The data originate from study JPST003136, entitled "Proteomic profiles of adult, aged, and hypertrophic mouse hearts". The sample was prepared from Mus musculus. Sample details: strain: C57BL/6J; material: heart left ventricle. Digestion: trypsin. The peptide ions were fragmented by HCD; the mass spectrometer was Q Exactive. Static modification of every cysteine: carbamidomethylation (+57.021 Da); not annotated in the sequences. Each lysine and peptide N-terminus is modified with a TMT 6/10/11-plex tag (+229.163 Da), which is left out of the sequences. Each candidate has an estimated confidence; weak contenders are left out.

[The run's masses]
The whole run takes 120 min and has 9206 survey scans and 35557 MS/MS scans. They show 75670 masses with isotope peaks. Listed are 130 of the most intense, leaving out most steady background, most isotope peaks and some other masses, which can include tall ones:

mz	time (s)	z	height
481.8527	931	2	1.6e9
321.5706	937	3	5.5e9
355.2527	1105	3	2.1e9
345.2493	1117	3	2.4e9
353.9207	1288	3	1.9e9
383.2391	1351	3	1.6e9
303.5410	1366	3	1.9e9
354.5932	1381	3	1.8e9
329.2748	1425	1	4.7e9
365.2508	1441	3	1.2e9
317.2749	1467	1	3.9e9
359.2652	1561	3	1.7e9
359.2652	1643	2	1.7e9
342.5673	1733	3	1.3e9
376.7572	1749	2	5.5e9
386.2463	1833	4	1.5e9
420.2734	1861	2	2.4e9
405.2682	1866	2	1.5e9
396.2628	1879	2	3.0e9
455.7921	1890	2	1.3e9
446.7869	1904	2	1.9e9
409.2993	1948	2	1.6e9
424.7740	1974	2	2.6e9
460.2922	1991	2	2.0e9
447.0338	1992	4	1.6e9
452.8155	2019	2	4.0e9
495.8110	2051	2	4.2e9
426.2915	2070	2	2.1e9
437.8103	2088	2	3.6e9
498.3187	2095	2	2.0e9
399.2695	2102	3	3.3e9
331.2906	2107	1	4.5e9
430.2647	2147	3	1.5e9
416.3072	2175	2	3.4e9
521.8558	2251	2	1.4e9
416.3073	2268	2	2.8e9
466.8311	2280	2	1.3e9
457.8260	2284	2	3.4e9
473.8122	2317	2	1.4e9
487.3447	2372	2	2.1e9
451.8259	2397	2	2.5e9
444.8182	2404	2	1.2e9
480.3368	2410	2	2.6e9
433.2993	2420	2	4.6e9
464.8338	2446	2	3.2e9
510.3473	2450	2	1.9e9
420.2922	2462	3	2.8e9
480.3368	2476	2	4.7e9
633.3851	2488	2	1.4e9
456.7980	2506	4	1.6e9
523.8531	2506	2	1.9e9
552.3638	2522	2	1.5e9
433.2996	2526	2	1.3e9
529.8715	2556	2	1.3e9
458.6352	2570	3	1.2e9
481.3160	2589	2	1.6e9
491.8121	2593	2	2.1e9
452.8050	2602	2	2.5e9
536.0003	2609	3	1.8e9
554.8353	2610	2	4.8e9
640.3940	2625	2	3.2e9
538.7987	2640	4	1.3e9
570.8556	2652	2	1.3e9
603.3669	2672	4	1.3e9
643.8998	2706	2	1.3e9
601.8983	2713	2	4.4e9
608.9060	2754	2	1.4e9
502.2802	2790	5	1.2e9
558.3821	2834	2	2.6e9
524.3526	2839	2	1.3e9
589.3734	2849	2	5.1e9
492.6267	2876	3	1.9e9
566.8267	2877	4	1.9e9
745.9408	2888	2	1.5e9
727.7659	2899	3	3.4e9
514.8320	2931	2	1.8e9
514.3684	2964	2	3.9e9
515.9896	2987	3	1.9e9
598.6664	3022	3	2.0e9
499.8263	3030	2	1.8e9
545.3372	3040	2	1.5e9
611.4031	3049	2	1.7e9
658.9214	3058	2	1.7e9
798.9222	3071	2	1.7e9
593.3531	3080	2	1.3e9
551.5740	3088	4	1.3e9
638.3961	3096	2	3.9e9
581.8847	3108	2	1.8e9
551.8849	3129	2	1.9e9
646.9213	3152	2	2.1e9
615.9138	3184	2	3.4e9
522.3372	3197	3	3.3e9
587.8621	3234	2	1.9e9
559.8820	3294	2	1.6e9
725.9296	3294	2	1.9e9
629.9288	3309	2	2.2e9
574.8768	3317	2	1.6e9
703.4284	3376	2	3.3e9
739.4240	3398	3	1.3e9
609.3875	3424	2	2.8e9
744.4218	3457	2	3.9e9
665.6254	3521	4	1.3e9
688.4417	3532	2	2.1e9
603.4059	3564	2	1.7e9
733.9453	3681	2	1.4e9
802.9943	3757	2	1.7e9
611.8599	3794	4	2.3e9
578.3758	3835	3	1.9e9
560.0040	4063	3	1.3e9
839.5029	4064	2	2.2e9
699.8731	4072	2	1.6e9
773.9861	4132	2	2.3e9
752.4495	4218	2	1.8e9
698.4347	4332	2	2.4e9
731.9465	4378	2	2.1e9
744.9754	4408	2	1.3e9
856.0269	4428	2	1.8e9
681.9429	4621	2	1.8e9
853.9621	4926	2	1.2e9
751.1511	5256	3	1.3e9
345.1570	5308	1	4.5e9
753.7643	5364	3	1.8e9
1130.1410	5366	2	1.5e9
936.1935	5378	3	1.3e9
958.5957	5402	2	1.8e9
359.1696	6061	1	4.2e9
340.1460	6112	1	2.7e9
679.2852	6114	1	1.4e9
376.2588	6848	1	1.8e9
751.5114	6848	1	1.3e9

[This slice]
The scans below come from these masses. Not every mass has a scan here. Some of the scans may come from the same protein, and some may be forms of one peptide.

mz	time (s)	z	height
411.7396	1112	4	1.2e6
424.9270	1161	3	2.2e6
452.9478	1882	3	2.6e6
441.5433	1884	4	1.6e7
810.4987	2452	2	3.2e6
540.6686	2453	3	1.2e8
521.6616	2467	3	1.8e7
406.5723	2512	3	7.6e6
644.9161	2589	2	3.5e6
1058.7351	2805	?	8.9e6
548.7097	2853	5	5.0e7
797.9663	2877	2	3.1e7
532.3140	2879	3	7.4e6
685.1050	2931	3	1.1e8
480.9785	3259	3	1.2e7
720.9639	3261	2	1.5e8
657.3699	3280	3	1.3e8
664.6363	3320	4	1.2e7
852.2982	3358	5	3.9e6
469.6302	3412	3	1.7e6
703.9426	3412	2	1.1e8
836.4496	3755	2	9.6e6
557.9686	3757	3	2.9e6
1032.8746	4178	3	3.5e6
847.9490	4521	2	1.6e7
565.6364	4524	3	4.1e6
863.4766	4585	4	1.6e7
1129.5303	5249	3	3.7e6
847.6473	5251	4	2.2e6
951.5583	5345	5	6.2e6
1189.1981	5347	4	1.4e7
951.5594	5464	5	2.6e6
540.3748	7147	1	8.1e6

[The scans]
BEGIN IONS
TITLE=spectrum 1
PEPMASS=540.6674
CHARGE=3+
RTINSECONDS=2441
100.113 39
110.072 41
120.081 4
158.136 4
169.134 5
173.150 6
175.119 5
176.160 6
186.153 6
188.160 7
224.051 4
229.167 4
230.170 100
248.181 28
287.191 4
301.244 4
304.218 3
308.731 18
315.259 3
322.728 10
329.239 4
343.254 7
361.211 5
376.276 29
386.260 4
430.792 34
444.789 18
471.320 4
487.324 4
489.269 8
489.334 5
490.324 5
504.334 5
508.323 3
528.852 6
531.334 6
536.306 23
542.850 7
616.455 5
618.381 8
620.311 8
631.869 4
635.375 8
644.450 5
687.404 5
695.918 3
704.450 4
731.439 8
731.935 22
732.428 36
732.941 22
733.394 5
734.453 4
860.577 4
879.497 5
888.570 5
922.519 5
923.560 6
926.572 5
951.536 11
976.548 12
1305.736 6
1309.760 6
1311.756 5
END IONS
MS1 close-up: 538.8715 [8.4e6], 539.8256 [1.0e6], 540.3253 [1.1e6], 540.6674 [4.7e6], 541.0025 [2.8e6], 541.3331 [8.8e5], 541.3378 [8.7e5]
First choice: GKPFPVCK
Conf.: 99%
From: Titin (Ttn, A2ASS6)
Matched peaks:
y1: 376.276
y2: 536.306
y3: 635.375
y4: 732.428
y5: 879.497
y6: 976.548
b1: 287.191
b2: 644.450
b2^2+: 322.728
b4: 888.570
b4^2+: 444.789
b6^2+: 542.850
a2: 616.455
a4: 860.577
immonium F: 120.081
whole tag: 230.170

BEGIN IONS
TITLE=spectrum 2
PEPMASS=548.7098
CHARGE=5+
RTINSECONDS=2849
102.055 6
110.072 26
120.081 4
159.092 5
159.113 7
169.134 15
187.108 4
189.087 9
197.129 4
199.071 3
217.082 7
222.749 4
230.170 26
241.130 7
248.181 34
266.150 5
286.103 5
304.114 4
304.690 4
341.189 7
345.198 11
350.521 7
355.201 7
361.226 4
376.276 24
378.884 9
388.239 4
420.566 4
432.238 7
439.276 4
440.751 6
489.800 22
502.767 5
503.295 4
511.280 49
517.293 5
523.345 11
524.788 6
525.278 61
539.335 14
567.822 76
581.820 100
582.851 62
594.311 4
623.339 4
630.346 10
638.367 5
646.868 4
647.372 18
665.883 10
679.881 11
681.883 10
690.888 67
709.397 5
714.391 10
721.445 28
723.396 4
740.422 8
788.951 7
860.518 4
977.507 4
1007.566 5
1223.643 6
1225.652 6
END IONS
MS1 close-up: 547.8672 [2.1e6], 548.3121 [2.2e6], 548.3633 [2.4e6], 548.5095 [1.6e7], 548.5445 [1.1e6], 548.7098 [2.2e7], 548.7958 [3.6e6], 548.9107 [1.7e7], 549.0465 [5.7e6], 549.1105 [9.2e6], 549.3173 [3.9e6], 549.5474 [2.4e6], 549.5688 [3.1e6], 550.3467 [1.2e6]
First choice: DAHRPGWLPVSESVTRPTFK at M+1
Conf.: 99%
From: Titin (Ttn, A2ASS6)
Matched peaks:
y1: 376.276
y2: 523.345
y4: 721.445
y4^2+: 361.226
y5^2+: 439.276
y6^2+: 489.800
y7^2+: 539.335
y8^2+: 582.851
y9^2+: 647.372
y10^2+: 690.888
y11^2+: 740.422
y12^2+: 788.951
b1: 345.198
b4: 709.397
b4^2+: 355.201
b6^2+: 432.238
b7^2+: 525.278
b7^3+: 350.521
b8^2+: 581.820
b9^2+: 630.346
b9^3+: 420.566
b10^2+: 679.881
b11^2+: 723.396
y5-17: 860.518
y9-18^2+: 638.367
y10-18^2+: 681.883
b11-18^2+: 714.391
a2: 388.239
int(VS-28): 159.113
int(PV-28): 169.134
int(VS): 187.108
int(SE-28): 189.087
int(PV): 197.129
int(SE-18): 199.071
int(SE): 217.082
int(SES-18): 286.103
int(SES): 304.114
immonium E: 102.055
immonium H: 110.072
immonium F: 120.081
immonium W: 159.092
whole tag: 230.170

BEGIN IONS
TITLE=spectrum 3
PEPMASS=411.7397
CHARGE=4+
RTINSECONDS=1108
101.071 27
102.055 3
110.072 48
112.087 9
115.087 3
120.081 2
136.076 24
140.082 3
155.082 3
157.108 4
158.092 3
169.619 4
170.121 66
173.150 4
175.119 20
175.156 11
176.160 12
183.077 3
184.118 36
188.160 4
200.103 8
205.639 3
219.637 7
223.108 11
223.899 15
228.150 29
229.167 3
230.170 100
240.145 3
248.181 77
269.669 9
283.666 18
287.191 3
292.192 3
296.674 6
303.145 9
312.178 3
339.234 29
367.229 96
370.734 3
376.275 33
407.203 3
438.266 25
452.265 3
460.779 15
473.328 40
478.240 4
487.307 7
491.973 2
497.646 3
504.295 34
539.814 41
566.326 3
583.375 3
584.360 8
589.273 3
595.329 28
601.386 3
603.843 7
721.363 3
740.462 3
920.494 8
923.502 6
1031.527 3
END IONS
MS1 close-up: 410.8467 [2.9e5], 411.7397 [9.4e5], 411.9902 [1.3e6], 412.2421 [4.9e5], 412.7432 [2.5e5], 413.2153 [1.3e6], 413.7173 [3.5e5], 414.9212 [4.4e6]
First choice: HAQASYRQPK
Conf.: 99%
From: Titin (Ttn, A2ASS6)
Matched peaks:
y1: 376.275
y2: 473.328
y3: 601.386
y5^2+: 460.779
y6^2+: 504.295
y7^2+: 539.814
y8^2+: 603.843
b1: 367.229
b1^2+: 184.118
b2: 438.266
b2^2+: 219.637
b3: 566.326
b3^2+: 283.666
y3-18: 583.375
y3-17: 584.360
y4-17: 740.462
y4-17^2+: 370.734
y5-17^2+: 452.265
y8-17^2+: 595.329
a1: 339.234
int(AQ): 200.103
int(SYR): 407.203
int(ASYR): 478.240
immonium Q: 101.071
immonium H: 110.072
immonium R-17: 112.087
immonium Y: 136.076
whole tag: 230.170

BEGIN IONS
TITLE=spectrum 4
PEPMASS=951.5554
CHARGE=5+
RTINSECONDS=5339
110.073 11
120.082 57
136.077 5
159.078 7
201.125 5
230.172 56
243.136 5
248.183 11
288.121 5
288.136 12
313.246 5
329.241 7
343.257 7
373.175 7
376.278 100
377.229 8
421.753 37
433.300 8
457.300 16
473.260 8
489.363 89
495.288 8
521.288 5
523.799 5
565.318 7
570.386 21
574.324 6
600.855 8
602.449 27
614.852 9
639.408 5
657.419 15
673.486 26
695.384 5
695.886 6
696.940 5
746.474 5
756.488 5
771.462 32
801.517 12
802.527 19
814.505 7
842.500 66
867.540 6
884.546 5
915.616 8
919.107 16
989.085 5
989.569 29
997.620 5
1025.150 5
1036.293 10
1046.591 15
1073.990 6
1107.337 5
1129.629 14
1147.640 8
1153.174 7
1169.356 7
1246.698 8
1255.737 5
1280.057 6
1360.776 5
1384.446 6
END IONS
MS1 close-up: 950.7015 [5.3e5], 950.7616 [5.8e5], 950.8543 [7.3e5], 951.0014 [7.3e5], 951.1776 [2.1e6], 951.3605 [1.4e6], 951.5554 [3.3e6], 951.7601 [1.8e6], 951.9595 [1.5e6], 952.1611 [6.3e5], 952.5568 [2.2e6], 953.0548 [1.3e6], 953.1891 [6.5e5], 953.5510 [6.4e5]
First choice: VQLSNAFGTVDATLDVEIQDKPDKPTGPIVIEALLK at M+2
Conf.: 98%
From: Titin (Ttn, A2ASS6)
Matched peaks:
y1: 376.278
y2: 489.363
y3: 602.449
y4: 673.486
y5: 802.527
y6: 915.616
y13^2+: 919.107
y15^2+: 1025.150
y21^3+: 997.620
y24^3+: 1107.337
y26^3+: 1169.356
b1: 329.241
b2: 457.300
b3: 570.386
b4: 657.419
b5: 771.462
b6: 842.500
b7: 989.569
b8: 1046.591
b9: 1147.640
b10: 1246.698
b4-18: 639.408
b9-18: 1129.629
a6: 814.505
int(GT): 159.078
int(LS): 201.125
int(EI): 243.136
int(DAT): 288.121
int(GTVD): 373.175
immonium F: 120.082
whole tag: 230.172

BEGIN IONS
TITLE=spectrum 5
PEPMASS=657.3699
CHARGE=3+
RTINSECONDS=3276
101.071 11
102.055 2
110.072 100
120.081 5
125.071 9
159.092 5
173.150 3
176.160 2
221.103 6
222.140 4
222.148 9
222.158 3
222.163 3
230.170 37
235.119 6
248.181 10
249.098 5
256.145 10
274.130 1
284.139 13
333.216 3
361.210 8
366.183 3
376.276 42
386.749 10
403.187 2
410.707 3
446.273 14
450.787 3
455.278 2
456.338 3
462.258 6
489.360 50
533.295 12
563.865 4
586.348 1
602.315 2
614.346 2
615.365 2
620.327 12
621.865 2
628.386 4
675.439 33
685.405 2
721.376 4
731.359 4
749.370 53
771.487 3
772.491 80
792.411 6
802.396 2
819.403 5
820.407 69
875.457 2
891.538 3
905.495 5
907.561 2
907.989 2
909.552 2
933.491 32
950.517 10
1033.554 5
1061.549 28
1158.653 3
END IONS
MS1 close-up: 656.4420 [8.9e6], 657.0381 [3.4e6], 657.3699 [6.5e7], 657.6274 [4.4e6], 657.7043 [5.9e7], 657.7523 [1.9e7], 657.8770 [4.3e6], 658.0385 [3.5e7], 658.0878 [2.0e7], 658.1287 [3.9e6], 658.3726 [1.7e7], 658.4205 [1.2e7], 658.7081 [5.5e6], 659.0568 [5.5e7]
First choice: MTASEALQHPWLK
Conf.: 99%
From: Titin (Ttn, A2ASS6)
Matched peaks:
y1: 376.276
y2: 489.360
y3: 675.439
y4: 772.491
y4^2+: 386.749
y5: 909.552
y5^2+: 455.278
b1: 361.210
b2: 462.258
b3: 533.295
b4: 620.327
b5: 749.370
b6: 820.407
b7: 933.491
b8: 1061.549
b4-18: 602.315
b5-18: 731.359
b6-18: 802.396
a1: 333.216
a5: 721.376
a6: 792.411
a7: 905.495
a8: 1033.554
int(HP): 235.119
int(PW-28): 256.145
int(PW): 284.139
immonium Q: 101.071
immonium E: 102.055
immonium H: 110.072
immonium W: 159.092
whole tag: 230.170

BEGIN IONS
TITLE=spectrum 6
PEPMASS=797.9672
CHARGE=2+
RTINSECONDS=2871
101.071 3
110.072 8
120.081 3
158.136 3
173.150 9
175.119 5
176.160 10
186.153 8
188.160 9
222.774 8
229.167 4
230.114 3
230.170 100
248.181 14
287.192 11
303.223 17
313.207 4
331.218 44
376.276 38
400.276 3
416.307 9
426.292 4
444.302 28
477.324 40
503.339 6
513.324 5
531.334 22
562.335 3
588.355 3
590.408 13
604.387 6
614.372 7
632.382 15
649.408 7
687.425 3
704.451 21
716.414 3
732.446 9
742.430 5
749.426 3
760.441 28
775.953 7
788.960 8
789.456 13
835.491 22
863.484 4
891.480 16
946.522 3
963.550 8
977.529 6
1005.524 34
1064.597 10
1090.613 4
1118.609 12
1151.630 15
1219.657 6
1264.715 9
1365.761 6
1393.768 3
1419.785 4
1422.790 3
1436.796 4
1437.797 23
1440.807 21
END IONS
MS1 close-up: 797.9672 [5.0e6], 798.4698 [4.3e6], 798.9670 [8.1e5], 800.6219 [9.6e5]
First choice: TLSTQMNITK
Conf.: 99%
From: Titin (Ttn, A2ASS6)
Matched peaks:
y1: 376.276
y2: 477.324
y3: 590.408
y4: 704.451
y5: 835.491
y6: 963.550
y7: 1064.597
y8: 1151.630
y9: 1264.715
b1: 331.218
b2: 444.302
b3: 531.334
b4: 632.382
b5: 760.441
b6: 891.480
b7: 1005.524
b8: 1118.609
b9: 1219.657
y4-17: 687.425
y6-17: 946.522
b2-18: 426.292
b3-18: 513.324
b4-18: 614.372
b5-18: 742.430
a1: 303.223
a2: 416.307
a3: 503.339
a4: 604.387
a5: 732.446
a6: 863.484
a7: 977.529
a8: 1090.613
prec-18^2+: 788.960
prec-17^2+: 789.456
int(TQ): 230.114
immonium Q: 101.071
whole tag: 230.170

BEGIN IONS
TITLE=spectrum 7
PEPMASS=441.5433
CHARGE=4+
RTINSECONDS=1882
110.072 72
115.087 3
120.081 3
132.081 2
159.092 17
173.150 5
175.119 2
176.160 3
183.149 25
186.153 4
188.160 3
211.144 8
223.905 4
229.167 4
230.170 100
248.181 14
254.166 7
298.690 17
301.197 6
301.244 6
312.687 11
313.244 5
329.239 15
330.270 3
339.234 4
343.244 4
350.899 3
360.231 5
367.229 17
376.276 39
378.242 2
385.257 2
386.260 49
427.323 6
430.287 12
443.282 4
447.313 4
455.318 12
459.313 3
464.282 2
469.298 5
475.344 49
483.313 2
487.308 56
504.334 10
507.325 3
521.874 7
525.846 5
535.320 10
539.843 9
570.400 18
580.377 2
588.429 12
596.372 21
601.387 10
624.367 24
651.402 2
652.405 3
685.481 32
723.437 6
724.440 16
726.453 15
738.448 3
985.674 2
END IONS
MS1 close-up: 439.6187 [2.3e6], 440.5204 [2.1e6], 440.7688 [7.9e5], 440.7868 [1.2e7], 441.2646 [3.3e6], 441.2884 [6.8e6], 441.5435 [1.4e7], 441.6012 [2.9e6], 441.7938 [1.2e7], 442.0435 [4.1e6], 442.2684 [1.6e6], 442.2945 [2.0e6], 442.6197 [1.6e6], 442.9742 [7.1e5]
First choice: VTGHPKPIVK
Conf.: 99%
From: Titin (Ttn, A2ASS6)
Matched peaks:
y1: 376.276
y2: 475.344
y3: 588.429
y4: 685.481
y4^2+: 343.244
y5^2+: 521.874
y6^2+: 570.400
b1: 329.239
b2: 430.287
b3: 487.308
b4: 624.367
b4^2+: 312.687
b6^2+: 539.843
b6^3+: 360.231
b3-18: 469.298
a1: 301.244
a3: 459.313
a4: 596.372
int(PI-28): 183.149
int(PI): 211.144
int(PK-28): 427.323
int(PK): 455.318
immonium H: 110.072
whole tag: 230.170

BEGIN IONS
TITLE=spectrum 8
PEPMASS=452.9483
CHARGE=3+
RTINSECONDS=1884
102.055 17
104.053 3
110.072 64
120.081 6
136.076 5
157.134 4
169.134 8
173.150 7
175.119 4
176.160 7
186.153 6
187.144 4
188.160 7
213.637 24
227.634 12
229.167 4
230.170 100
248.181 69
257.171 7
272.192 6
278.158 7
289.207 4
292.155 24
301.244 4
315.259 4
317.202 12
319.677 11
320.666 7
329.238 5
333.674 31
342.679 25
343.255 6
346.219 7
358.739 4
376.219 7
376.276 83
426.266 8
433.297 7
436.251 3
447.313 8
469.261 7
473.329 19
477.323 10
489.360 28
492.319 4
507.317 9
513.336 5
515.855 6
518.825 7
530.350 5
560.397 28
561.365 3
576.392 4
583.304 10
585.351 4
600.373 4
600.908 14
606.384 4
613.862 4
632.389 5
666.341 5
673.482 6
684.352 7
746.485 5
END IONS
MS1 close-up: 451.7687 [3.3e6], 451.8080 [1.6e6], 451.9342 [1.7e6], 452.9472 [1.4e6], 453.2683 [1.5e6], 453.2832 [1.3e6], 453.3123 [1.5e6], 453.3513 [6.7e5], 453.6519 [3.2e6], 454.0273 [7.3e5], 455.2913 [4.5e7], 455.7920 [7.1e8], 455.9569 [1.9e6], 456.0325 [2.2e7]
First choice: SHETLAIK
Conf.: 99%
From: Titin (Ttn, A2ASS6)
Matched peaks:
y1: 376.276
y2: 489.360
y3: 560.397
y4: 673.482
b1: 317.202
b2^2+: 227.634
b3: 583.304
b3^2+: 292.155
b4: 684.352
b4^2+: 342.679
y3-17^2+: 272.192
b2-18: 436.251
b4-18: 666.341
b4-18^2+: 333.674
a1: 289.207
a2: 426.266
immonium E: 102.055
immonium H: 110.072
whole tag: 230.170

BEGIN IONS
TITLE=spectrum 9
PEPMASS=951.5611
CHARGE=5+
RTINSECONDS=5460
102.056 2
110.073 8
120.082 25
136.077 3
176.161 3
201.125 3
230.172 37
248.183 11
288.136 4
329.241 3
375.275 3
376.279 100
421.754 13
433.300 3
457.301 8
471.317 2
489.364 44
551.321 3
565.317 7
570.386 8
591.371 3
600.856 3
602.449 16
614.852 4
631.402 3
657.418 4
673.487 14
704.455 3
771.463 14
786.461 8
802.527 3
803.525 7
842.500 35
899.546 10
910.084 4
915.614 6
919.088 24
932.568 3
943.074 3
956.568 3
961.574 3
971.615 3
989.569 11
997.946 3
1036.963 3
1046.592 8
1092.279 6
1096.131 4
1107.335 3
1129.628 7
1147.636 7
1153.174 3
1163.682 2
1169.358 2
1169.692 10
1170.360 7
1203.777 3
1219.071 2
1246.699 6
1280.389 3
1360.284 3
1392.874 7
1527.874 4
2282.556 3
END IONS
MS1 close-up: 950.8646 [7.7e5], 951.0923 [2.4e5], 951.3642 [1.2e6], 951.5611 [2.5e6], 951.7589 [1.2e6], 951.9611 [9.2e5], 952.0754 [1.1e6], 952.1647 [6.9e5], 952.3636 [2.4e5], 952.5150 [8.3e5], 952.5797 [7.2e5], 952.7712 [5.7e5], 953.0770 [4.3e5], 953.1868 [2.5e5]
First choice: VQLSNAFGTVDATLDVEIQDKPDKPTGPIVIEALLK at M+2
Conf.: 85%
From: Titin (Ttn, A2ASS6)
Matched peaks:
y1: 376.279
y2: 489.364
y3: 602.449
y4: 673.487
y5: 802.527
y6: 915.614
y16^2+: 1203.777
y24^3+: 1107.335
y26^3+: 1169.358
b1: 329.241
b2: 457.301
b3: 570.386
b4: 657.418
b5: 771.463
b6: 842.500
b7: 989.569
b8: 1046.592
b9: 1147.636
b10: 1246.699
b9-18: 1129.628
a7: 961.574
int(LS): 201.125
immonium E: 102.056
immonium F: 120.082
whole tag: 230.172
y5 M+1: 803.525
y26^3+ M+1: 1169.692

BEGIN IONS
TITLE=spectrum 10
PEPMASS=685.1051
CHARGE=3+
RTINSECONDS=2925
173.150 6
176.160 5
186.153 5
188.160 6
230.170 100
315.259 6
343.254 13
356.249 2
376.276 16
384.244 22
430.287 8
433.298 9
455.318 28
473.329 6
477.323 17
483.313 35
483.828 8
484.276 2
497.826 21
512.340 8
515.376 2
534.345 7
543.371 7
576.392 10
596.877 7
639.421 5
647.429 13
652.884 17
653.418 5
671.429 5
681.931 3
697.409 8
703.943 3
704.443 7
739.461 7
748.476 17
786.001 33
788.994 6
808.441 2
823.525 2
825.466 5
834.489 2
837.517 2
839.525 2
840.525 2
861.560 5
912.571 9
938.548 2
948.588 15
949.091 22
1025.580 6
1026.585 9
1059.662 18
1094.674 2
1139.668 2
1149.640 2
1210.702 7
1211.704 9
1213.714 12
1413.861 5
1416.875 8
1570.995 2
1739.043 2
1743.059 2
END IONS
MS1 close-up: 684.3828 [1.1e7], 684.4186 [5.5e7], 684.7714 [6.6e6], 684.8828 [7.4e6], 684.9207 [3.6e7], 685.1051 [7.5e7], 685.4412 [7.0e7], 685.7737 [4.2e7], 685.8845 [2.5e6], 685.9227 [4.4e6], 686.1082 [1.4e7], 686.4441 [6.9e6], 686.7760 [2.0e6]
First choice: PGVPGKPTITAVTK
Conf.: 99%
From: Titin (Ttn, A2ASS6)
Matched peaks:
y1: 376.276
y2: 477.323
y3: 576.392
y4: 647.429
y5: 748.476
y6: 861.560
y8: 1059.662
y11: 1570.995
y11^2+: 786.001
b2: 384.244
b3: 483.313
b6^2+: 497.826
b8^2+: 596.877
b9^2+: 653.418
b10^2+: 703.943
b11^2+: 739.461
b12^2+: 788.994
b13^2+: 839.525
a2: 356.249
a3: 455.318
int(PTITA): 484.276
int(PGK): 512.340
int(PGKPTI): 823.525
whole tag: 230.170

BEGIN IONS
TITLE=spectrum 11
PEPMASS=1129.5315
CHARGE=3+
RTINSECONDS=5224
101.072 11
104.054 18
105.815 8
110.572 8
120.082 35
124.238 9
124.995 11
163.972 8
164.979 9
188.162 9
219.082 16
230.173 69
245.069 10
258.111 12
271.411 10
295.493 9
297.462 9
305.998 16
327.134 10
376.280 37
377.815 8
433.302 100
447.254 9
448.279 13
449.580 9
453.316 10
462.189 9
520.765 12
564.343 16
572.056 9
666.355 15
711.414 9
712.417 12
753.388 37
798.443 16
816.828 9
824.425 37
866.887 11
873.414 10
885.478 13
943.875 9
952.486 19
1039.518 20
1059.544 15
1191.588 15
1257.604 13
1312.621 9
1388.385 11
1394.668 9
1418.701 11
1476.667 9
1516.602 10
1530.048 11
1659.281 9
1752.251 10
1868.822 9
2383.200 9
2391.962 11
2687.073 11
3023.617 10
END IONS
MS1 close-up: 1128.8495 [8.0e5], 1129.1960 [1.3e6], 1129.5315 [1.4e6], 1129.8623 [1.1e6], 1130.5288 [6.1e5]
First choice: FASMSAQSMSSMQESFVEMSSSSFMGK at M+2
Conf.: 90%
From: Titin (Ttn, A2ASS6)
Matched peaks:
y1: 376.280
y2: 433.302
y3: 564.343
y4: 711.414
y5: 798.443
y6: 885.478
y8: 1059.544
y11: 1418.701
b2: 448.279
b4: 666.355
b5: 753.388
b6: 824.425
b7: 952.486
b8: 1039.518
b10: 1257.604
int(SM): 219.082
int(QE): 258.111
immonium Q: 101.072
immonium M: 104.054
immonium F: 120.082
whole tag: 230.173
y4 M+1: 712.417

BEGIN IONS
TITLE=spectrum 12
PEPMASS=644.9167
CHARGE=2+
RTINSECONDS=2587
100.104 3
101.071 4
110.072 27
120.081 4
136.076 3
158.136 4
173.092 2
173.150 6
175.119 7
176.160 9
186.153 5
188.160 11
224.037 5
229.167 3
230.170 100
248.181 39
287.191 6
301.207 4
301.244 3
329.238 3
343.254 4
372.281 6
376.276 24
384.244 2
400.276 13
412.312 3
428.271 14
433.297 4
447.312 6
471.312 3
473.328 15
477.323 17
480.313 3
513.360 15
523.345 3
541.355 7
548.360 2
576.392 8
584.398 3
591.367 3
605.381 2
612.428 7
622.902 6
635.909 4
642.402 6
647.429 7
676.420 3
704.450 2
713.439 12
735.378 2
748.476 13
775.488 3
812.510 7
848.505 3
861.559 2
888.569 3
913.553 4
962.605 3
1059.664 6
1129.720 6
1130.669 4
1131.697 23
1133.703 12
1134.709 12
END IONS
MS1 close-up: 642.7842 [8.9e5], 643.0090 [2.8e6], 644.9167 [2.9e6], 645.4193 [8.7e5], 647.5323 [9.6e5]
Against scan 10, this peptide measures about 764.47 Da lighter. The peaks in common include scan 10's y1, y2, y3, y4, y5 and y6.
First choice: PTITAVTK
Conf.: 99%
From: Titin (Ttn, A2ASS6)
Matched peaks:
y1: 376.276
y2: 477.323
y3: 576.392
y4: 647.429
y5: 748.476
y6: 861.559
y7: 962.605
b2: 428.271
b3: 541.355
b4: 642.402
b5: 713.439
b6: 812.510
b7: 913.553
b3-18: 523.345
a2: 400.276
a3: 513.360
prec-18^2+: 635.909
whole tag: 230.170

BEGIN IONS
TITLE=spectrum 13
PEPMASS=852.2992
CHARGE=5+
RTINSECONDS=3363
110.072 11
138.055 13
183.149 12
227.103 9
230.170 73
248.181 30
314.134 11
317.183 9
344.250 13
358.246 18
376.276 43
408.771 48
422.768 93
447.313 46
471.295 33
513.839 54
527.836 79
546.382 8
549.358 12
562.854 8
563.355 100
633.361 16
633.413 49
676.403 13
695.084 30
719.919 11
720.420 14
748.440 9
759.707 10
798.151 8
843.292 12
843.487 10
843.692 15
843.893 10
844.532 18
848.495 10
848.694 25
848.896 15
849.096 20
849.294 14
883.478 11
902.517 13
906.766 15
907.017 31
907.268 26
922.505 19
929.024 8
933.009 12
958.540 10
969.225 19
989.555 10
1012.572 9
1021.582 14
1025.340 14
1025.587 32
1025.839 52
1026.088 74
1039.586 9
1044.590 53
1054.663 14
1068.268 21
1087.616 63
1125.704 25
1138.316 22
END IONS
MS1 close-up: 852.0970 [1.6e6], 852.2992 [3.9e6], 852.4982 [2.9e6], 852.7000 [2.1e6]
First choice: KQEPIAPESISSKPVIVTGLRDTTVSSDSVAK at M+1
Conf.: 99%
From: Titin (Ttn, A2ASS6)
Matched peaks:
y1: 376.276
y2: 447.313
y3: 546.382
y4: 633.413
y5: 748.440
y7: 922.505
y8: 1021.582
y15^2+: 883.478
y16^2+: 933.009
y17^2+: 989.555
y19^2+: 1087.616
y22^3+: 902.517
y24^3+: 969.225
y26^3+: 1044.590
y27^3+: 1068.268
y29^3+: 1138.316
b2^2+: 358.246
b3: 844.532
b3^2+: 422.768
b4^2+: 471.295
b5: 1054.663
b5^2+: 527.836
b6: 1125.704
b6^2+: 563.355
b8^2+: 676.403
b9^2+: 719.919
b13^3+: 695.084
b16^3+: 798.151
prec-18^5+: 848.495
prec-17^5+: 848.694
int(EP): 227.103
int(PES): 314.134
whole tag: 230.170
b9^2+ M+1: 720.420
prec-17^5+ M+1: 848.896
prec-17^5+ M+2: 849.096
prec-17^5+ M+3: 849.294

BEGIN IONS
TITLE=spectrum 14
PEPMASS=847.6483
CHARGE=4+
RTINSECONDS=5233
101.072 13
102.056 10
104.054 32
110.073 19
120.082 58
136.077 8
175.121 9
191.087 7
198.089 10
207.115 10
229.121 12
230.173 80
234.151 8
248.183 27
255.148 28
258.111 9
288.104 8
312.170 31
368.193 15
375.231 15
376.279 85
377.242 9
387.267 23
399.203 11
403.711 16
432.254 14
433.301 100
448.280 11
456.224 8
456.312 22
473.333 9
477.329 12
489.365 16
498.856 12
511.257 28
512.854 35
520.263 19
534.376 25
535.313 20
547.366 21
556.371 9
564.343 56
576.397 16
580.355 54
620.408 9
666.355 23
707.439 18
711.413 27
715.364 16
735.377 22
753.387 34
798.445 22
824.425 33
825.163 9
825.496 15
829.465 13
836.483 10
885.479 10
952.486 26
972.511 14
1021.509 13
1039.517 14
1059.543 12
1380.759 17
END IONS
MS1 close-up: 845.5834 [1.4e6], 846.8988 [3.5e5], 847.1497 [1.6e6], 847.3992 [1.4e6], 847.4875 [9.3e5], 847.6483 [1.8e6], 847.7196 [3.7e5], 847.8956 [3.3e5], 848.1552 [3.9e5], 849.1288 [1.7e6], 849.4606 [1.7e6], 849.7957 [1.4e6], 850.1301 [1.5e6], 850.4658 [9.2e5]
First choice: FASMSAQSMSSMQESFVEMSSSSFMGK at M+3
Conf.: 90%
From: Titin (Ttn, A2ASS6)
Matched peaks:
y1: 376.279
y2: 433.301
y3: 564.343
y4: 711.413
y5: 798.445
y6: 885.479
y7: 972.511
y8: 1059.543
b1: 377.242
b2: 448.280
b3: 535.313
b4: 666.355
b5: 753.387
b6: 824.425
b7: 952.486
b8: 1039.517
b5-18: 735.377
b8-18: 1021.509
int(VE): 229.121
int(QE): 258.111
immonium Q: 101.072
immonium E: 102.056
immonium M: 104.054
immonium F: 120.082
whole tag: 230.173

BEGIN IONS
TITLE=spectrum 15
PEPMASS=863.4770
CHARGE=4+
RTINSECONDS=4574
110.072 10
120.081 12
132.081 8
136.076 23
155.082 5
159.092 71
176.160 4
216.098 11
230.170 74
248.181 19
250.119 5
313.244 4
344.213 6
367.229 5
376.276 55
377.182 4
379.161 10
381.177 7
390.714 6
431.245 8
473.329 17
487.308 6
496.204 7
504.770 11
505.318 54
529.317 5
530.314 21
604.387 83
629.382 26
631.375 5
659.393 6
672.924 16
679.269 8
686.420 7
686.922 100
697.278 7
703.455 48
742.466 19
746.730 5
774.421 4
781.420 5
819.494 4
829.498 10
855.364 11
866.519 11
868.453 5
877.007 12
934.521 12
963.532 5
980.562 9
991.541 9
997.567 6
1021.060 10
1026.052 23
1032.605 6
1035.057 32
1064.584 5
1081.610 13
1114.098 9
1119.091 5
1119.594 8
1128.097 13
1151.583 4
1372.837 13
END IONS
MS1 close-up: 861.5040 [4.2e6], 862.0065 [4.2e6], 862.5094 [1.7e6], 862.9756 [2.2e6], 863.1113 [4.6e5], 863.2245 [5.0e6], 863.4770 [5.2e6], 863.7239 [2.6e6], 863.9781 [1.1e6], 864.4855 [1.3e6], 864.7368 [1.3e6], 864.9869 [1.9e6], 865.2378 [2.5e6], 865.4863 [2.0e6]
First choice: NSVVISWKPPADDGGSWITNYVVEK at M+2
Conf.: 99%
From: Titin (Ttn, A2ASS6)
Matched peaks:
y1: 376.276
y2: 505.318
y3: 604.387
y4: 703.455
y5: 866.519
y6: 980.562
y7: 1081.610
b1: 344.213
b2: 431.245
b3: 530.314
b4: 629.382
b5: 742.466
b6: 829.498
b8: 1372.837
b8^2+: 686.922
b11^2+: 819.494
b12^2+: 877.007
b13^2+: 934.521
b15^2+: 991.541
b16^2+: 1035.057
b17^2+: 1128.097
y2-18: 487.308
y6-17: 963.532
y7-17: 1064.584
b7-18: 997.567
b16-18^2+: 1026.052
b17-18^2+: 1119.091
b17-17^2+: 1119.594
int(TN): 216.098
int(NYV): 377.182
int(TNY): 379.161
int(PPAD): 381.177
int(PPADD): 496.204
int(SWK): 631.375
immonium Y: 136.076
immonium W: 159.092
whole tag: 230.170

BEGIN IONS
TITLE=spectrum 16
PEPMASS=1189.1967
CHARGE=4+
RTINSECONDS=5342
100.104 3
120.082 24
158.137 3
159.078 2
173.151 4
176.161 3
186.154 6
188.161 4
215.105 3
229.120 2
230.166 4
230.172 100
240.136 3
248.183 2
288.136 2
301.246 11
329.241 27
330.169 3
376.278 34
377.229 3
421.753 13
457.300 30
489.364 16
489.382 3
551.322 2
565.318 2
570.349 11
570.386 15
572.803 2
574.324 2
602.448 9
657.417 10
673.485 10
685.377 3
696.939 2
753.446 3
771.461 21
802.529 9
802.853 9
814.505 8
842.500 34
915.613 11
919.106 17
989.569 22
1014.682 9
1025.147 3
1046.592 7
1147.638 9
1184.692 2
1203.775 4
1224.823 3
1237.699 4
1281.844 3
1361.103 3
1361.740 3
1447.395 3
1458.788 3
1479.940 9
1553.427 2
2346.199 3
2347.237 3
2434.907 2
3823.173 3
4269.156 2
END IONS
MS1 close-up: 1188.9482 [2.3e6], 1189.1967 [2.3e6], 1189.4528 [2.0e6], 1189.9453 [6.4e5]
First choice: VQLSNAFGTVDATLDVEIQDKPDKPTGPIVIEALLK at M+2
Conf.: 98%
From: Titin (Ttn, A2ASS6)
Matched peaks:
y1: 376.278
y2: 489.364
y3: 602.448
y4: 673.485
y5: 802.529
y6: 915.613
y7: 1014.682
y9: 1224.823
y10: 1281.844
y12: 1479.940
y13^2+: 919.106
y15^2+: 1025.147
y16^2+: 1203.775
y16^3+: 802.853
y22^2+: 1553.427
b1: 329.241
b2: 457.300
b3: 570.386
b4: 657.417
b5: 771.461
b6: 842.500
b7: 989.569
b8: 1046.592
b9: 1147.638
b11: 1361.740
b20: 2346.199
b5-18: 753.446
a1: 301.246
a6: 814.505
int(GT): 159.078
int(VD): 215.105
int(LD): 229.120
int(TLD): 330.169
int(DKP): 570.349
int(DKPD): 685.377
immonium F: 120.082
whole tag: 230.172

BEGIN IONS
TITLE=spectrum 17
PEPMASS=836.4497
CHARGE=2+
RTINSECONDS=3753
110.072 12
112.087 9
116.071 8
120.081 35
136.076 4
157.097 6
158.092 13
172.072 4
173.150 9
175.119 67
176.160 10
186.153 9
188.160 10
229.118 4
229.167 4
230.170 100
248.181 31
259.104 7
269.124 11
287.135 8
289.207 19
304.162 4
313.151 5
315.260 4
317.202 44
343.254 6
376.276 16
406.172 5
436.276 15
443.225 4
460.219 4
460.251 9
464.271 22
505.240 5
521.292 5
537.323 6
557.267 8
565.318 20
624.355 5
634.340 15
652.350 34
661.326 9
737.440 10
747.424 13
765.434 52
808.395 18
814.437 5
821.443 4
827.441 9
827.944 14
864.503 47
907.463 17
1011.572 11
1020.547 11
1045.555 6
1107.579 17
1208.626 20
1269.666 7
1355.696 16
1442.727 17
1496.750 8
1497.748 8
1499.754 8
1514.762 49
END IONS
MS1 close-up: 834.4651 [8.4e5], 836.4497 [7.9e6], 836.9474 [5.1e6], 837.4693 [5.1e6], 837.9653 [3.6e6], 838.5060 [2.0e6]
First choice: SFTSLVFSNGVER
Conf.: 99%
From: Titin (Ttn, A2ASS6)
Matched peaks:
y1: 175.119
y2: 304.162
y4: 460.251
y6: 661.326
y7: 808.395
y8: 907.463
y9: 1020.547
y10: 1107.579
y11: 1208.626
y12: 1355.696
b1: 317.202
b2: 464.271
b3: 565.318
b4: 652.350
b5: 765.434
b6: 864.503
b7: 1011.572
b10: 1269.666
y1-17: 158.092
y2-17: 287.135
y4-17: 443.225
y5-17: 557.267
b4-18: 634.340
b5-18: 747.424
a1: 289.207
a2: 436.276
a3: 537.323
a4: 624.355
a5: 737.440
prec-18^2+: 827.441
int(GV): 157.097
int(NG): 172.072
int(VE): 229.118
int(SNG): 259.104
int(FSNG): 406.172
immonium R-17: 112.087
immonium F: 120.081
whole tag: 230.170
prec-18^2+ M+1: 827.944

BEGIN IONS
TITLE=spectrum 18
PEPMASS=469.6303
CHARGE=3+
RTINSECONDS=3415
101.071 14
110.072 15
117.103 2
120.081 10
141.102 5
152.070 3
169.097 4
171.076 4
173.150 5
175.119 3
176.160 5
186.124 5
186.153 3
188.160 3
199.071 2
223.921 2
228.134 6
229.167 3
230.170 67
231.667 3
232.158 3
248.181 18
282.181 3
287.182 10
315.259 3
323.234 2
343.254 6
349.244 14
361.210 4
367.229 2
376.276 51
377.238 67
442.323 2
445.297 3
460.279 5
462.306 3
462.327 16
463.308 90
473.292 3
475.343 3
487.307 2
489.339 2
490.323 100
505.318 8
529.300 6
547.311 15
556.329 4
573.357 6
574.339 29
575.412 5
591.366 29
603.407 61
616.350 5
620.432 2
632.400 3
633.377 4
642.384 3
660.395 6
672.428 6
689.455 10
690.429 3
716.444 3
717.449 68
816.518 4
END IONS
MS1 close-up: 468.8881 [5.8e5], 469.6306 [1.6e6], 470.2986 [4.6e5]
First choice: FILNVQSK
Conf.: 99%
From: Titin (Ttn, A2ASS6)
Matched peaks:
y1: 376.276
y2: 463.308
y2^2+: 232.158
y3: 591.366
y4: 690.429
b1: 377.238
b2: 490.323
b3: 603.407
b4: 717.449
b5: 816.518
y2-18: 445.297
y3-18: 573.357
y3-17: 574.339
y3-18^2+: 287.182
y4-18: 672.428
a1: 349.244
a2: 462.327
a3: 575.412
a4: 689.455
int(LN): 228.134
immonium Q: 101.071
immonium F: 120.081
whole tag: 230.170

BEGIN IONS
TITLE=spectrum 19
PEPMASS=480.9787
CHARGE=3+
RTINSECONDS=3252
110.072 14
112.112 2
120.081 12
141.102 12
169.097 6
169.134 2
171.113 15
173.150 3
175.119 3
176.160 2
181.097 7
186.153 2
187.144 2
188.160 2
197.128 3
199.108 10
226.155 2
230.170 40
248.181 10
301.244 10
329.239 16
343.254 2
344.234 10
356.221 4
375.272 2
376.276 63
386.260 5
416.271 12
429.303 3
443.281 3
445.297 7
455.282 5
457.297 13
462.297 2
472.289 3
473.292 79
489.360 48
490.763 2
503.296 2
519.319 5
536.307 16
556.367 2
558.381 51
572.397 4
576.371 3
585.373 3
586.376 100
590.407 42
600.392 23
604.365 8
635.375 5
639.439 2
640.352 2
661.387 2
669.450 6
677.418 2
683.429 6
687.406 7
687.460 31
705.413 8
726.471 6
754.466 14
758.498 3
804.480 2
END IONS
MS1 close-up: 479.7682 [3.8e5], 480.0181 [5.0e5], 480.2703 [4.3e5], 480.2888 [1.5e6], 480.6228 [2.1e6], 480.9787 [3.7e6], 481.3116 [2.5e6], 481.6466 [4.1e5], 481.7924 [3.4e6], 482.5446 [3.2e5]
First choice: VSGIPAPTLK
Conf.: 99%
From: Titin (Ttn, A2ASS6)
Matched peaks:
y1: 376.276
y2: 489.360
y3: 590.407
y4: 687.460
y4^2+: 344.234
y5: 758.498
b1: 329.239
b2: 416.271
b3: 473.292
b4: 586.376
b5: 683.429
b6: 754.466
y3-18: 572.397
y4-18: 669.450
b3-18: 455.282
a1: 301.244
a3: 445.297
a4: 558.381
a6: 726.471
int(PA-28): 141.102
int(PA): 169.097
int(GI): 171.113
int(PT-18): 181.097
int(PT): 199.108
whole tag: 230.170
Likely also present: VGAFTVVCK, 3+, precursor 480.29. Ions: b2 386.260, b3 457.297, y2 536.307, b4 604.365, y3 635.375, b5 705.413, b6 804.480

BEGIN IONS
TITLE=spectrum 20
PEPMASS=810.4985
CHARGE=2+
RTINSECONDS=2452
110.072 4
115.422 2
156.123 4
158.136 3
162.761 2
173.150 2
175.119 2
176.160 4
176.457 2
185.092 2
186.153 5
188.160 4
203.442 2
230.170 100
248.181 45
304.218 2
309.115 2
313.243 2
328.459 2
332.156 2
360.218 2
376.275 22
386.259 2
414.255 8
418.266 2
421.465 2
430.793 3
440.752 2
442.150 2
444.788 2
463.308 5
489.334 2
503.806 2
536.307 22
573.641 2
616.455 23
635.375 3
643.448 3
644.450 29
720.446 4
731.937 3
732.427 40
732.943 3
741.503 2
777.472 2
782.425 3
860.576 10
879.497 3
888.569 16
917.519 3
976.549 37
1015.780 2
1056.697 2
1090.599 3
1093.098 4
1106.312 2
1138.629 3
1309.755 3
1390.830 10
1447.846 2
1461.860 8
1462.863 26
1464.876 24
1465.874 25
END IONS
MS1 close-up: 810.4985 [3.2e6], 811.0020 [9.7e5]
The same neutral mass as scan 1, in a different charge state and at about the same time. Shared peaks include scan 1's b4, b4^2+, y1, y2, y3, y4, y5 and y6.
First choice: GKPFPVCK
Conf.: 99%
From: Titin (Ttn, A2ASS6)
Matched peaks:
y1: 376.275
y2: 536.307
y3: 635.375
y4: 732.427
y5: 879.497
y6: 976.549
b2: 644.450
b3: 741.503
b4: 888.569
b4^2+: 444.788
a2: 616.455
a4: 860.576
whole tag: 230.170

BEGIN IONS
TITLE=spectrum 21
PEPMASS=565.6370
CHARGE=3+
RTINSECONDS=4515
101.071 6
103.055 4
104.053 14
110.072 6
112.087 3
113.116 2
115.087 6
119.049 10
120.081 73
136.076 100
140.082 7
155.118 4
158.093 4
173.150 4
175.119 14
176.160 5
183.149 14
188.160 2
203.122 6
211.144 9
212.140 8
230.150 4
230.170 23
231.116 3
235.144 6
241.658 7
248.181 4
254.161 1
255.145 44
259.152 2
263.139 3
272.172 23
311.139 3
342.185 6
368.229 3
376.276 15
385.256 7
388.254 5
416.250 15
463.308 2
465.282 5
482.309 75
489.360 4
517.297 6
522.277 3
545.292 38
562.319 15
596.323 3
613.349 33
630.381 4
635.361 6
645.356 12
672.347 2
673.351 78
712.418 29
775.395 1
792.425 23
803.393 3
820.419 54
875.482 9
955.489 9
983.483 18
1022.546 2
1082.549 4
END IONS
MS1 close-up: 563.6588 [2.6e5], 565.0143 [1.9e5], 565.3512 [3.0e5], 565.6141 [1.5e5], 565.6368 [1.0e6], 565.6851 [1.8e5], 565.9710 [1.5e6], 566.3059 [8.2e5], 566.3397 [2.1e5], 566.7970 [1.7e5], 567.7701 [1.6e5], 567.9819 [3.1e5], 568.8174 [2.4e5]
First choice: WEQFYVMPLPR
Conf.: 99%
From: Titin (Ttn, A2ASS6)
Matched peaks:
y1: 175.119
y2: 272.172
y3: 385.256
y4: 482.309
y4^2+: 241.658
y5: 613.349
y6: 712.418
y7: 875.482
y8: 1022.546
b1: 416.250
b2: 545.292
b3: 673.351
b4: 820.419
b5: 983.483
b6: 1082.549
y1-17: 158.093
y2-18: 254.161
y2-17: 255.145
y3-17: 368.229
y4-17: 465.282
y5-17: 596.323
b4-17: 803.393
a1: 388.254
a2: 517.297
a3: 645.356
a4: 792.425
a5: 955.489
int(PL-28): 183.149
int(VM-28): 203.122
int(PL): 211.144
int(VM): 231.116
int(YV-28): 235.144
int(YV): 263.139
int(FY): 311.139
int(MPL): 342.185
immonium Q: 101.071
immonium M: 104.053
immonium R-17: 112.087
immonium F: 120.081
immonium Y: 136.076
whole tag: 230.170

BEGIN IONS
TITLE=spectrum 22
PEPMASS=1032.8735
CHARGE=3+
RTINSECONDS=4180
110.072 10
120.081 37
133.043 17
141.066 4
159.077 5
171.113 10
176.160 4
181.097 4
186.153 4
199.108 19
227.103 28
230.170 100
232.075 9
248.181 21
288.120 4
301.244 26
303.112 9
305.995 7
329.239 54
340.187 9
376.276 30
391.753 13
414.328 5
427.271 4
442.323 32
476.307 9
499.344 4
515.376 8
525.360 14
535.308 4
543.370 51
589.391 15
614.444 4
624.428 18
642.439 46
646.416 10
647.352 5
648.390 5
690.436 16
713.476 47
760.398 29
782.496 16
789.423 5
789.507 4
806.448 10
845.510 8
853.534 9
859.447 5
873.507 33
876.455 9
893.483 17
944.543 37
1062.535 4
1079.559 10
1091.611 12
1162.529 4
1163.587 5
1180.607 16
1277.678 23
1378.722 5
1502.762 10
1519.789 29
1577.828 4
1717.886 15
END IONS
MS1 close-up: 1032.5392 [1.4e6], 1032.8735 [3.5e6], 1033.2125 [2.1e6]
First choice: VLTVACAFTGEPTPEITWSCGGRK at M+1
Conf.: 99%
From: Titin (Ttn, A2ASS6)
Matched peaks:
y1: 376.276
y4: 646.416
y5: 806.448
y6: 893.483
y7: 1079.559
y8: 1180.607
y9^2+: 647.352
y11: 1519.789
y11^2+: 760.398
y13: 1717.886
y13^2+: 859.447
b1: 329.239
b2: 442.323
b3: 543.370
b4: 642.439
b5: 713.476
b6: 873.507
b7: 944.543
b8: 1091.611
b11: 1378.722
y5-17: 789.423
y6-17: 876.455
y7-17: 1062.535
y8-17: 1163.587
y11-17: 1502.762
b3-18: 525.360
b4-18: 624.428
a1: 301.244
a2: 414.328
a3: 515.376
a4: 614.444
a6: 845.510
int(TG-18): 141.066
int(TG): 159.077
int(VA): 171.113
int(PT-18): 181.097
int(PT): 199.108
int(EP): 227.103
int(AC): 232.075
int(TGE): 288.120
int(ACA): 303.112
int(PEI): 340.187
immonium F: 120.081
immonium C(cam): 133.043
whole tag: 230.170

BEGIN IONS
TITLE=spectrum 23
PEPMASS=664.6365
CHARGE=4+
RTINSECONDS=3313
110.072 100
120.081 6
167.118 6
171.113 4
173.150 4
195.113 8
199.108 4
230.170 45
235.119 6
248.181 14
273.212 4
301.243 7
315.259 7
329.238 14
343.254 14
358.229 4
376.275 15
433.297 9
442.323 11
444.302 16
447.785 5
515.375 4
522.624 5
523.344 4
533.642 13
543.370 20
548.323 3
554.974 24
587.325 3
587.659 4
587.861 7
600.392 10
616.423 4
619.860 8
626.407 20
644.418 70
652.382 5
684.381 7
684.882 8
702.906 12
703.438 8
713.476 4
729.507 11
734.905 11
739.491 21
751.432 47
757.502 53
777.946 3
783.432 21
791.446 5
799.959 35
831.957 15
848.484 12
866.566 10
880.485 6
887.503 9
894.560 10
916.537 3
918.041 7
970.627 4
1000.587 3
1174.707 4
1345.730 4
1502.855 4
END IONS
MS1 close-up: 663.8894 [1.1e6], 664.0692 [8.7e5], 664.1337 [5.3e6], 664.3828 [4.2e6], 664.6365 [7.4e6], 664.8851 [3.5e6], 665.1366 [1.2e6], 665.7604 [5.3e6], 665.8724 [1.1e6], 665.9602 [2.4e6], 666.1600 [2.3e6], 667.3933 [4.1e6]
First choice: LTVTLHPPPTETTLRPM(ox)FK at M+2
Conf.: 99%
From: Titin (Ttn, A2ASS6)
Matched peaks:
y1: 376.275
y2: 523.344
y8^2+: 619.860
y9^2+: 684.381
y10^2+: 734.905
y11^2+: 783.432
y11^3+: 522.624
y12^2+: 831.957
y12^3+: 554.974
y13^2+: 880.485
y13^3+: 587.325
b1: 343.254
b2: 444.302
b3: 543.370
b4: 644.418
b5: 757.502
b6: 894.560
b6^2+: 447.785
y4-64: 703.438
y8-64: 1174.707
y8-64^2+: 587.861
y9-64^2+: 652.382
y10-64^2+: 702.906
y11-64^2+: 751.432
y12-64^2+: 799.959
y13-64^2+: 848.484
b4-18: 626.407
b5-18: 739.491
a1: 315.259
a3: 515.375
a4: 616.423
a5: 729.507
a6: 866.566
int(PP-28): 167.118
int(PT-28): 171.113
int(PP): 195.113
int(PT): 199.108
int(HP): 235.119
immonium H: 110.072
immonium F: 120.081
whole tag: 230.170
y13^3+ M+1: 587.659
y9^2+ M+1: 684.882

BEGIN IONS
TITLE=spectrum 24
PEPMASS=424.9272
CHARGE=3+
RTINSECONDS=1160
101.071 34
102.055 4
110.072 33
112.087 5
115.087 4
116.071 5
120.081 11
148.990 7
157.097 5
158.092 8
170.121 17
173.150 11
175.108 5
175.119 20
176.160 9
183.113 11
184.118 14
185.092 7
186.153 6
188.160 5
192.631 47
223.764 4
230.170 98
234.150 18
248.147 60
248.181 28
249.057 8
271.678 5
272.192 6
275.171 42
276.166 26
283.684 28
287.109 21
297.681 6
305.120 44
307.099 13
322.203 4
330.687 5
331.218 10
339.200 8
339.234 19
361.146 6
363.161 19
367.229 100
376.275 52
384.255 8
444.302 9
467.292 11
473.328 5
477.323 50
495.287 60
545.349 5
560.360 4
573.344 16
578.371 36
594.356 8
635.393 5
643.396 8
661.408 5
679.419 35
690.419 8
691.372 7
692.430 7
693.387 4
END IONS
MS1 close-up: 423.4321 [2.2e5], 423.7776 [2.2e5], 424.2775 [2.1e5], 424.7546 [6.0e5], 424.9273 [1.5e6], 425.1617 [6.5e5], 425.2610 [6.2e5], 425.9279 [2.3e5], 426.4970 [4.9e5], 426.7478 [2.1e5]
First choice: HQVTTTK
Conf.: 99%
From: Titin (Ttn, A2ASS6)
Matched peaks:
y1: 376.275
y2: 477.323
y3: 578.371
y4: 679.419
b1: 367.229
b1^2+: 184.118
b2: 495.287
b2^2+: 248.147
b3: 594.356
b3^2+: 297.681
y3-18: 560.360
y4-18: 661.408
b4-18^2+: 339.200
a1: 339.234
a2: 467.292
immonium Q: 101.071
immonium H: 110.072
whole tag: 230.170

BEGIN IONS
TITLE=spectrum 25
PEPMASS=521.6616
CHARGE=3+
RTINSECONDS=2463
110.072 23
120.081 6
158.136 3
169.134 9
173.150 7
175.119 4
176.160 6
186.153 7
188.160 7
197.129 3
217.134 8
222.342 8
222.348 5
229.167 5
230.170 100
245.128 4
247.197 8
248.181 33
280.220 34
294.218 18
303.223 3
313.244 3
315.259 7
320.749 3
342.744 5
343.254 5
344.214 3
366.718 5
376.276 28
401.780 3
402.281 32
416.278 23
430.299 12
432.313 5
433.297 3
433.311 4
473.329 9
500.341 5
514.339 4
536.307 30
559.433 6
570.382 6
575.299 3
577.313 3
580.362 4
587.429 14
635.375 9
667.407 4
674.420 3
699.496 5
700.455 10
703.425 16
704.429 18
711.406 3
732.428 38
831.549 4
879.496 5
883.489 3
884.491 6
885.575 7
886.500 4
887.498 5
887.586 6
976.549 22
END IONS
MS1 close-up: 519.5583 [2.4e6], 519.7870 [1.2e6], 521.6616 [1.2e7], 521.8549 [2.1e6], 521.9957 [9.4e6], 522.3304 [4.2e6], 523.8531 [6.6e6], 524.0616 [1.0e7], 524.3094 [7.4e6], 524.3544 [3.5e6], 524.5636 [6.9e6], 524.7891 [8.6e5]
Against scan 1, the neutral mass is about 57.02 Da lighter. The peaks in common include scan 1's y1, y2, y3, y4, y5 and y6. Moved by the same mass, divided by the ion's charge: that scan's b2 to 587.429 (b1 here), b2^2+ to 294.218 (b1^2+ here), b4 to 831.549 (b3 here), b4^2+ to 416.278 (b3^2+ here), b6^2+ to 514.339 (b5^2+ here).
First choice: KPFPVCK
Conf.: 99%
From: Titin (Ttn, A2ASS6)
Matched peaks:
y1: 376.276
y2: 536.307
y3: 635.375
y4: 732.428
y4^2+: 366.718
y5: 879.496
y6: 976.549
b1: 587.429
b1^2+: 294.218
b2^2+: 342.744
b3: 831.549
b3^2+: 416.278
b5^2+: 514.339
a1: 559.433
immonium F: 120.081
whole tag: 230.170

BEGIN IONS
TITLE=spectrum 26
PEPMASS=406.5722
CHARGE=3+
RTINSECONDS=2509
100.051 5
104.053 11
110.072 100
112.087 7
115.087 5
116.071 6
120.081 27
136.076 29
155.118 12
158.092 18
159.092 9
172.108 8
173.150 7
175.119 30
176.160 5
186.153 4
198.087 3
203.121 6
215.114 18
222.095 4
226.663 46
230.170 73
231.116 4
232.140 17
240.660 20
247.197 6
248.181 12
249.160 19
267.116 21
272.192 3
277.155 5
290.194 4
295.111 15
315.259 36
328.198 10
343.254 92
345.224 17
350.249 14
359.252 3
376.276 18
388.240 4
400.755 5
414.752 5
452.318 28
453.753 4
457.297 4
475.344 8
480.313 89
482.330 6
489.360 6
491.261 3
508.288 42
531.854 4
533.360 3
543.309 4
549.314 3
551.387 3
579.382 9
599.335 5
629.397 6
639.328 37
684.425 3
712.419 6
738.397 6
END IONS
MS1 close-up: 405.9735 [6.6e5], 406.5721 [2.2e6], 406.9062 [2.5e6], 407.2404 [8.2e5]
First choice: LHVMYIGR
Conf.: 99%
From: Titin (Ttn, A2ASS6)
Matched peaks:
y1: 175.119
y2: 232.140
y3: 345.224
y4: 508.288
y5: 639.328
y6: 738.397
b1: 343.254
b2: 480.313
b2^2+: 240.660
b3: 579.382
b3^2+: 290.194
y1-17: 158.092
y2-17: 215.114
y3-17: 328.198
y4-17: 491.261
a1: 315.259
a2: 452.318
a3: 551.387
int(VM-28): 203.121
int(VM): 231.116
int(YI-28): 249.160
int(MY-28): 267.116
int(YI): 277.155
int(MY): 295.111
immonium M: 104.053
immonium H: 110.072
immonium R-17: 112.087
immonium Y: 136.076
whole tag: 230.170

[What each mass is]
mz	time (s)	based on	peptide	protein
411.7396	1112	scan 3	HAQASYRQPK	Ttn
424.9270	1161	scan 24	HQVTTTK	Ttn
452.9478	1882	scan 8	SHETLAIK	Ttn
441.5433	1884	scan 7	VTGHPKPIVK	Ttn
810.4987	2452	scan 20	GKPFPVCK	Ttn
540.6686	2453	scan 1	GKPFPVCK	Ttn
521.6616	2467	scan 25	KPFPVCK	Ttn
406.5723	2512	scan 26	LHVMYIGR	Ttn
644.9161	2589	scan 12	PTITAVTK	Ttn
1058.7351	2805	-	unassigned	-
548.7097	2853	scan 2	DAHRPGWLPVSESVTRPTFK at M+1	Ttn
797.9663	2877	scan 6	TLSTQMNITK	Ttn
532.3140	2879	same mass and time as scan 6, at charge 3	TLSTQMNITK	Ttn
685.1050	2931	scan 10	PGVPGKPTITAVTK	Ttn
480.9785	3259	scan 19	VSGIPAPTLK	Ttn
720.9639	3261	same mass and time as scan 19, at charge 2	VSGIPAPTLK	Ttn
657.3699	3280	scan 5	MTASEALQHPWLK	Ttn
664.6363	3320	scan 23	LTVTLHPPPTETTLRPM(ox)FK at M+2	Ttn
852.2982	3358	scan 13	KQEPIAPESISSKPVIVTGLRDTTVSSDSVAK at M+1	Ttn
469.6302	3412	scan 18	FILNVQSK	Ttn
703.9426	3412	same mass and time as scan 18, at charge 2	FILNVQSK	Ttn
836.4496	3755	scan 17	SFTSLVFSNGVER	Ttn
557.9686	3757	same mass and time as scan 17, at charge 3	SFTSLVFSNGVER	Ttn
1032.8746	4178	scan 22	VLTVACAFTGEPTPEITWSCGGRK at M+1	Ttn
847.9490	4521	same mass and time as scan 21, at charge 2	WEQFYVMPLPR	Ttn
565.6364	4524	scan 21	WEQFYVMPLPR	Ttn
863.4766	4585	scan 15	NSVVISWKPPADDGGSWITNYVVEK at M+2	Ttn
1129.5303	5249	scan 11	FASMSAQSMSSMQESFVEMSSSSFMGK at M+2	Ttn
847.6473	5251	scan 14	FASMSAQSMSSMQESFVEMSSSSFMGK at M+3	Ttn
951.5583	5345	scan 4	VQLSNAFGTVDATLDVEIQDKPDKPTGPIVIEALLK at M+2	Ttn
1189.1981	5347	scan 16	VQLSNAFGTVDATLDVEIQDKPDKPTGPIVIEALLK at M+2	Ttn
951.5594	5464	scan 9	VQLSNAFGTVDATLDVEIQDKPDKPTGPIVIEALLK at M+2	Ttn
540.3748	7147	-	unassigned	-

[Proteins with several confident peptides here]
- Scans 1, 2, 3, 4, 5, 6, 7, 8, 9, 10, 11, 12, 13, 14, 15, 16, 17, 18, 19, 20, 21, 22, 23, 24, 25 and 26: 22 peptides of Titin (Ttn, A2ASS6). These scans cover residues 31662-31681, 31951-31958, 32437-32444, 32491-32551, 32614-32627, 32740-32749, 32870-32882, 33283-33295, 33568-33586, 33606-33615, 33820-33830, 33971-33980, 34182-34189, 34396-34402, 34628-34659, 34778-34785, 34832-34841, 35069-35095 and 35134-35157 of its 35213 residues.